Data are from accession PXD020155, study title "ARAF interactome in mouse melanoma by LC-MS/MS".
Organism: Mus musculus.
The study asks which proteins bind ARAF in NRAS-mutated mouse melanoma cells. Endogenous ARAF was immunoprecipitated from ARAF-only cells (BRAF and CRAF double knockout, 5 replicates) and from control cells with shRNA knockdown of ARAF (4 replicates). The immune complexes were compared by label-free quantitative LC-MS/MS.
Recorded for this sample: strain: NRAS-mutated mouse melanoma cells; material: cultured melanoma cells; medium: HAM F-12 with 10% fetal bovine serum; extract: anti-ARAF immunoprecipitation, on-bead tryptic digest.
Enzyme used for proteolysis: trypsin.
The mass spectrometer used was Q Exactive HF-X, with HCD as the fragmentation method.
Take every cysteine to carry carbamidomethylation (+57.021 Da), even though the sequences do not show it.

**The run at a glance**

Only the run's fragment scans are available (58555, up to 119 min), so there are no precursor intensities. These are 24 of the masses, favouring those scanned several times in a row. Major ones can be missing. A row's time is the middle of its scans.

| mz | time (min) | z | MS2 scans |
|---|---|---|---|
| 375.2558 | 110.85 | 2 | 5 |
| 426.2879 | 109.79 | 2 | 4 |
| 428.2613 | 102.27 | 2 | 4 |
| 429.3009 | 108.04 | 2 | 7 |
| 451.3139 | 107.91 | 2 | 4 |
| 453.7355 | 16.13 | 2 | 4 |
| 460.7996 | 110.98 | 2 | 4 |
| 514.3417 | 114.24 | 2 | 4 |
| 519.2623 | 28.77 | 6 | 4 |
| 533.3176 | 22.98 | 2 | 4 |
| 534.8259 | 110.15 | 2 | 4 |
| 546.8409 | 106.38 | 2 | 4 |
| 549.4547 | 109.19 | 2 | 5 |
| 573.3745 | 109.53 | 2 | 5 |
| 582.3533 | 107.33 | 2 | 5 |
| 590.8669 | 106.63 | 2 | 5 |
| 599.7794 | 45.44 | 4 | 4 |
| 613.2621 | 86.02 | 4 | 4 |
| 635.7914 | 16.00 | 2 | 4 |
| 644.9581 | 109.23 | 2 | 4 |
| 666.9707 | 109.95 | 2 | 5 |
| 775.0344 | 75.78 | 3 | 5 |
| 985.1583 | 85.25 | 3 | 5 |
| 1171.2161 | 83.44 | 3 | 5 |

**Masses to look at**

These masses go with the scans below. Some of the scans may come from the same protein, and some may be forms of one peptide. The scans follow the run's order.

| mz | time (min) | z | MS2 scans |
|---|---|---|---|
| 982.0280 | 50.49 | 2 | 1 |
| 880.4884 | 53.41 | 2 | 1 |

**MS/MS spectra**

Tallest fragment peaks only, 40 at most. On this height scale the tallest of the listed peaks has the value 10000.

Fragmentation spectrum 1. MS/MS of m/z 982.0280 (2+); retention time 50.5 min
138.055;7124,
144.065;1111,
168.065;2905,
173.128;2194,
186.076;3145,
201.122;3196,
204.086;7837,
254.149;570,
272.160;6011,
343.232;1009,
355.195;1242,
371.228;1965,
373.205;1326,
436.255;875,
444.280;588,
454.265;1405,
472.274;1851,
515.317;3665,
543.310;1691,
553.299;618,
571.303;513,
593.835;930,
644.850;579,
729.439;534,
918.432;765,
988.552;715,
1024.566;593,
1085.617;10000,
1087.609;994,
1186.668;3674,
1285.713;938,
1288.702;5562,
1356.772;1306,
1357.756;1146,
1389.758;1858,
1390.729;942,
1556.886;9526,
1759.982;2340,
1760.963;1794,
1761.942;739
Best candidate: TVAVTPGTTTLPATVK with O-linked sugar of composition HexNAc2 (+406.159 Da); the site is not settled
Estimated confidence: fairly high, 90%
Could also be: none close
Fragment ions: 138.055: oxonium HexNAc fragment, 144.065: oxonium HexNAc fragment, 168.065: oxonium HexNAc-2H2O, 173.128: a2, 186.076: oxonium HexNAc-H2O, 201.122: b2, 204.086: oxonium HexNAc, 254.149: b3-H2O, 272.160: b3, 343.232: a4, 355.195: internal VTPG, 371.228: b4, 444.280: a5, 454.265: b5-H2O, 472.274: b5, 515.317: y5, 543.310: y11^2+, 571.303: internal PGTTTL, 593.835: y12^2+, 729.439: y7, 988.552: y10, 1024.566: b11-H2O, 1085.617: y11, 1186.668: y12, 1356.772: y14, 1556.886: Y0

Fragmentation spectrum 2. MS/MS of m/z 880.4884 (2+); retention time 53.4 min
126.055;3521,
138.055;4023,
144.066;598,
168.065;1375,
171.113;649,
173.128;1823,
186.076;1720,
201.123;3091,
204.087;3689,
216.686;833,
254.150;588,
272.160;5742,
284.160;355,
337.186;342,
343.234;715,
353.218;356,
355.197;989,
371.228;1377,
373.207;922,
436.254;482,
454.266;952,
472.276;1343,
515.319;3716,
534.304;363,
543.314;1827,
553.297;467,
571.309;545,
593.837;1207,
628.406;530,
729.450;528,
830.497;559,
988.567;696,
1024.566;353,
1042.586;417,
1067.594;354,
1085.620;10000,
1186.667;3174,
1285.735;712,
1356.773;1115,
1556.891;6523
Best candidate: TVAVTPGTTTLPATVK with O-linked sugar of composition HexNAc1 (+203.079 Da); the site is not settled
Estimated confidence: fairly high, 90%
Could also be: none close
Fragment ions: 138.055: oxonium HexNAc fragment, 144.066: oxonium HexNAc fragment, 168.065: oxonium HexNAc-2H2O, 171.113: internal VA, 173.128: a2, 186.076: oxonium HexNAc-H2O, 201.123: b2, 204.087: oxonium HexNAc, 254.150: b3-H2O, 272.160: b3, 343.234: a4, 353.218: b4-H2O, 355.197: internal VTPG, 371.228: b4, 454.266: b5-H2O, 472.276: b5, 515.319: y5, 534.304: y11-H2O^2+, 543.314: y11^2+, 571.309: internal PGTTTL, 593.837: y12^2+, 628.406: y6, 729.450: y7, 830.497: y8, 988.567: y10, 1024.566: b11-H2O, 1042.586: b11, 1085.620: y11, 1186.667: y12, 1285.735: y13, 1356.773: y14, 1556.891: Y0

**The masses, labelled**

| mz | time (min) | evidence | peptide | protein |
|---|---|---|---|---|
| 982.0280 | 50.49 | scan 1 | TVAVTPGTTTLPATVK, carrying O-linked sugar of composition HexNAc2 (+406.159 Da) at an undetermined site | Hcfc1 |
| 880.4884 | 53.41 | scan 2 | TVAVTPGTTTLPATVK, carrying O-linked sugar of composition HexNAc1 (+203.079 Da) at an undetermined site | Hcfc1 |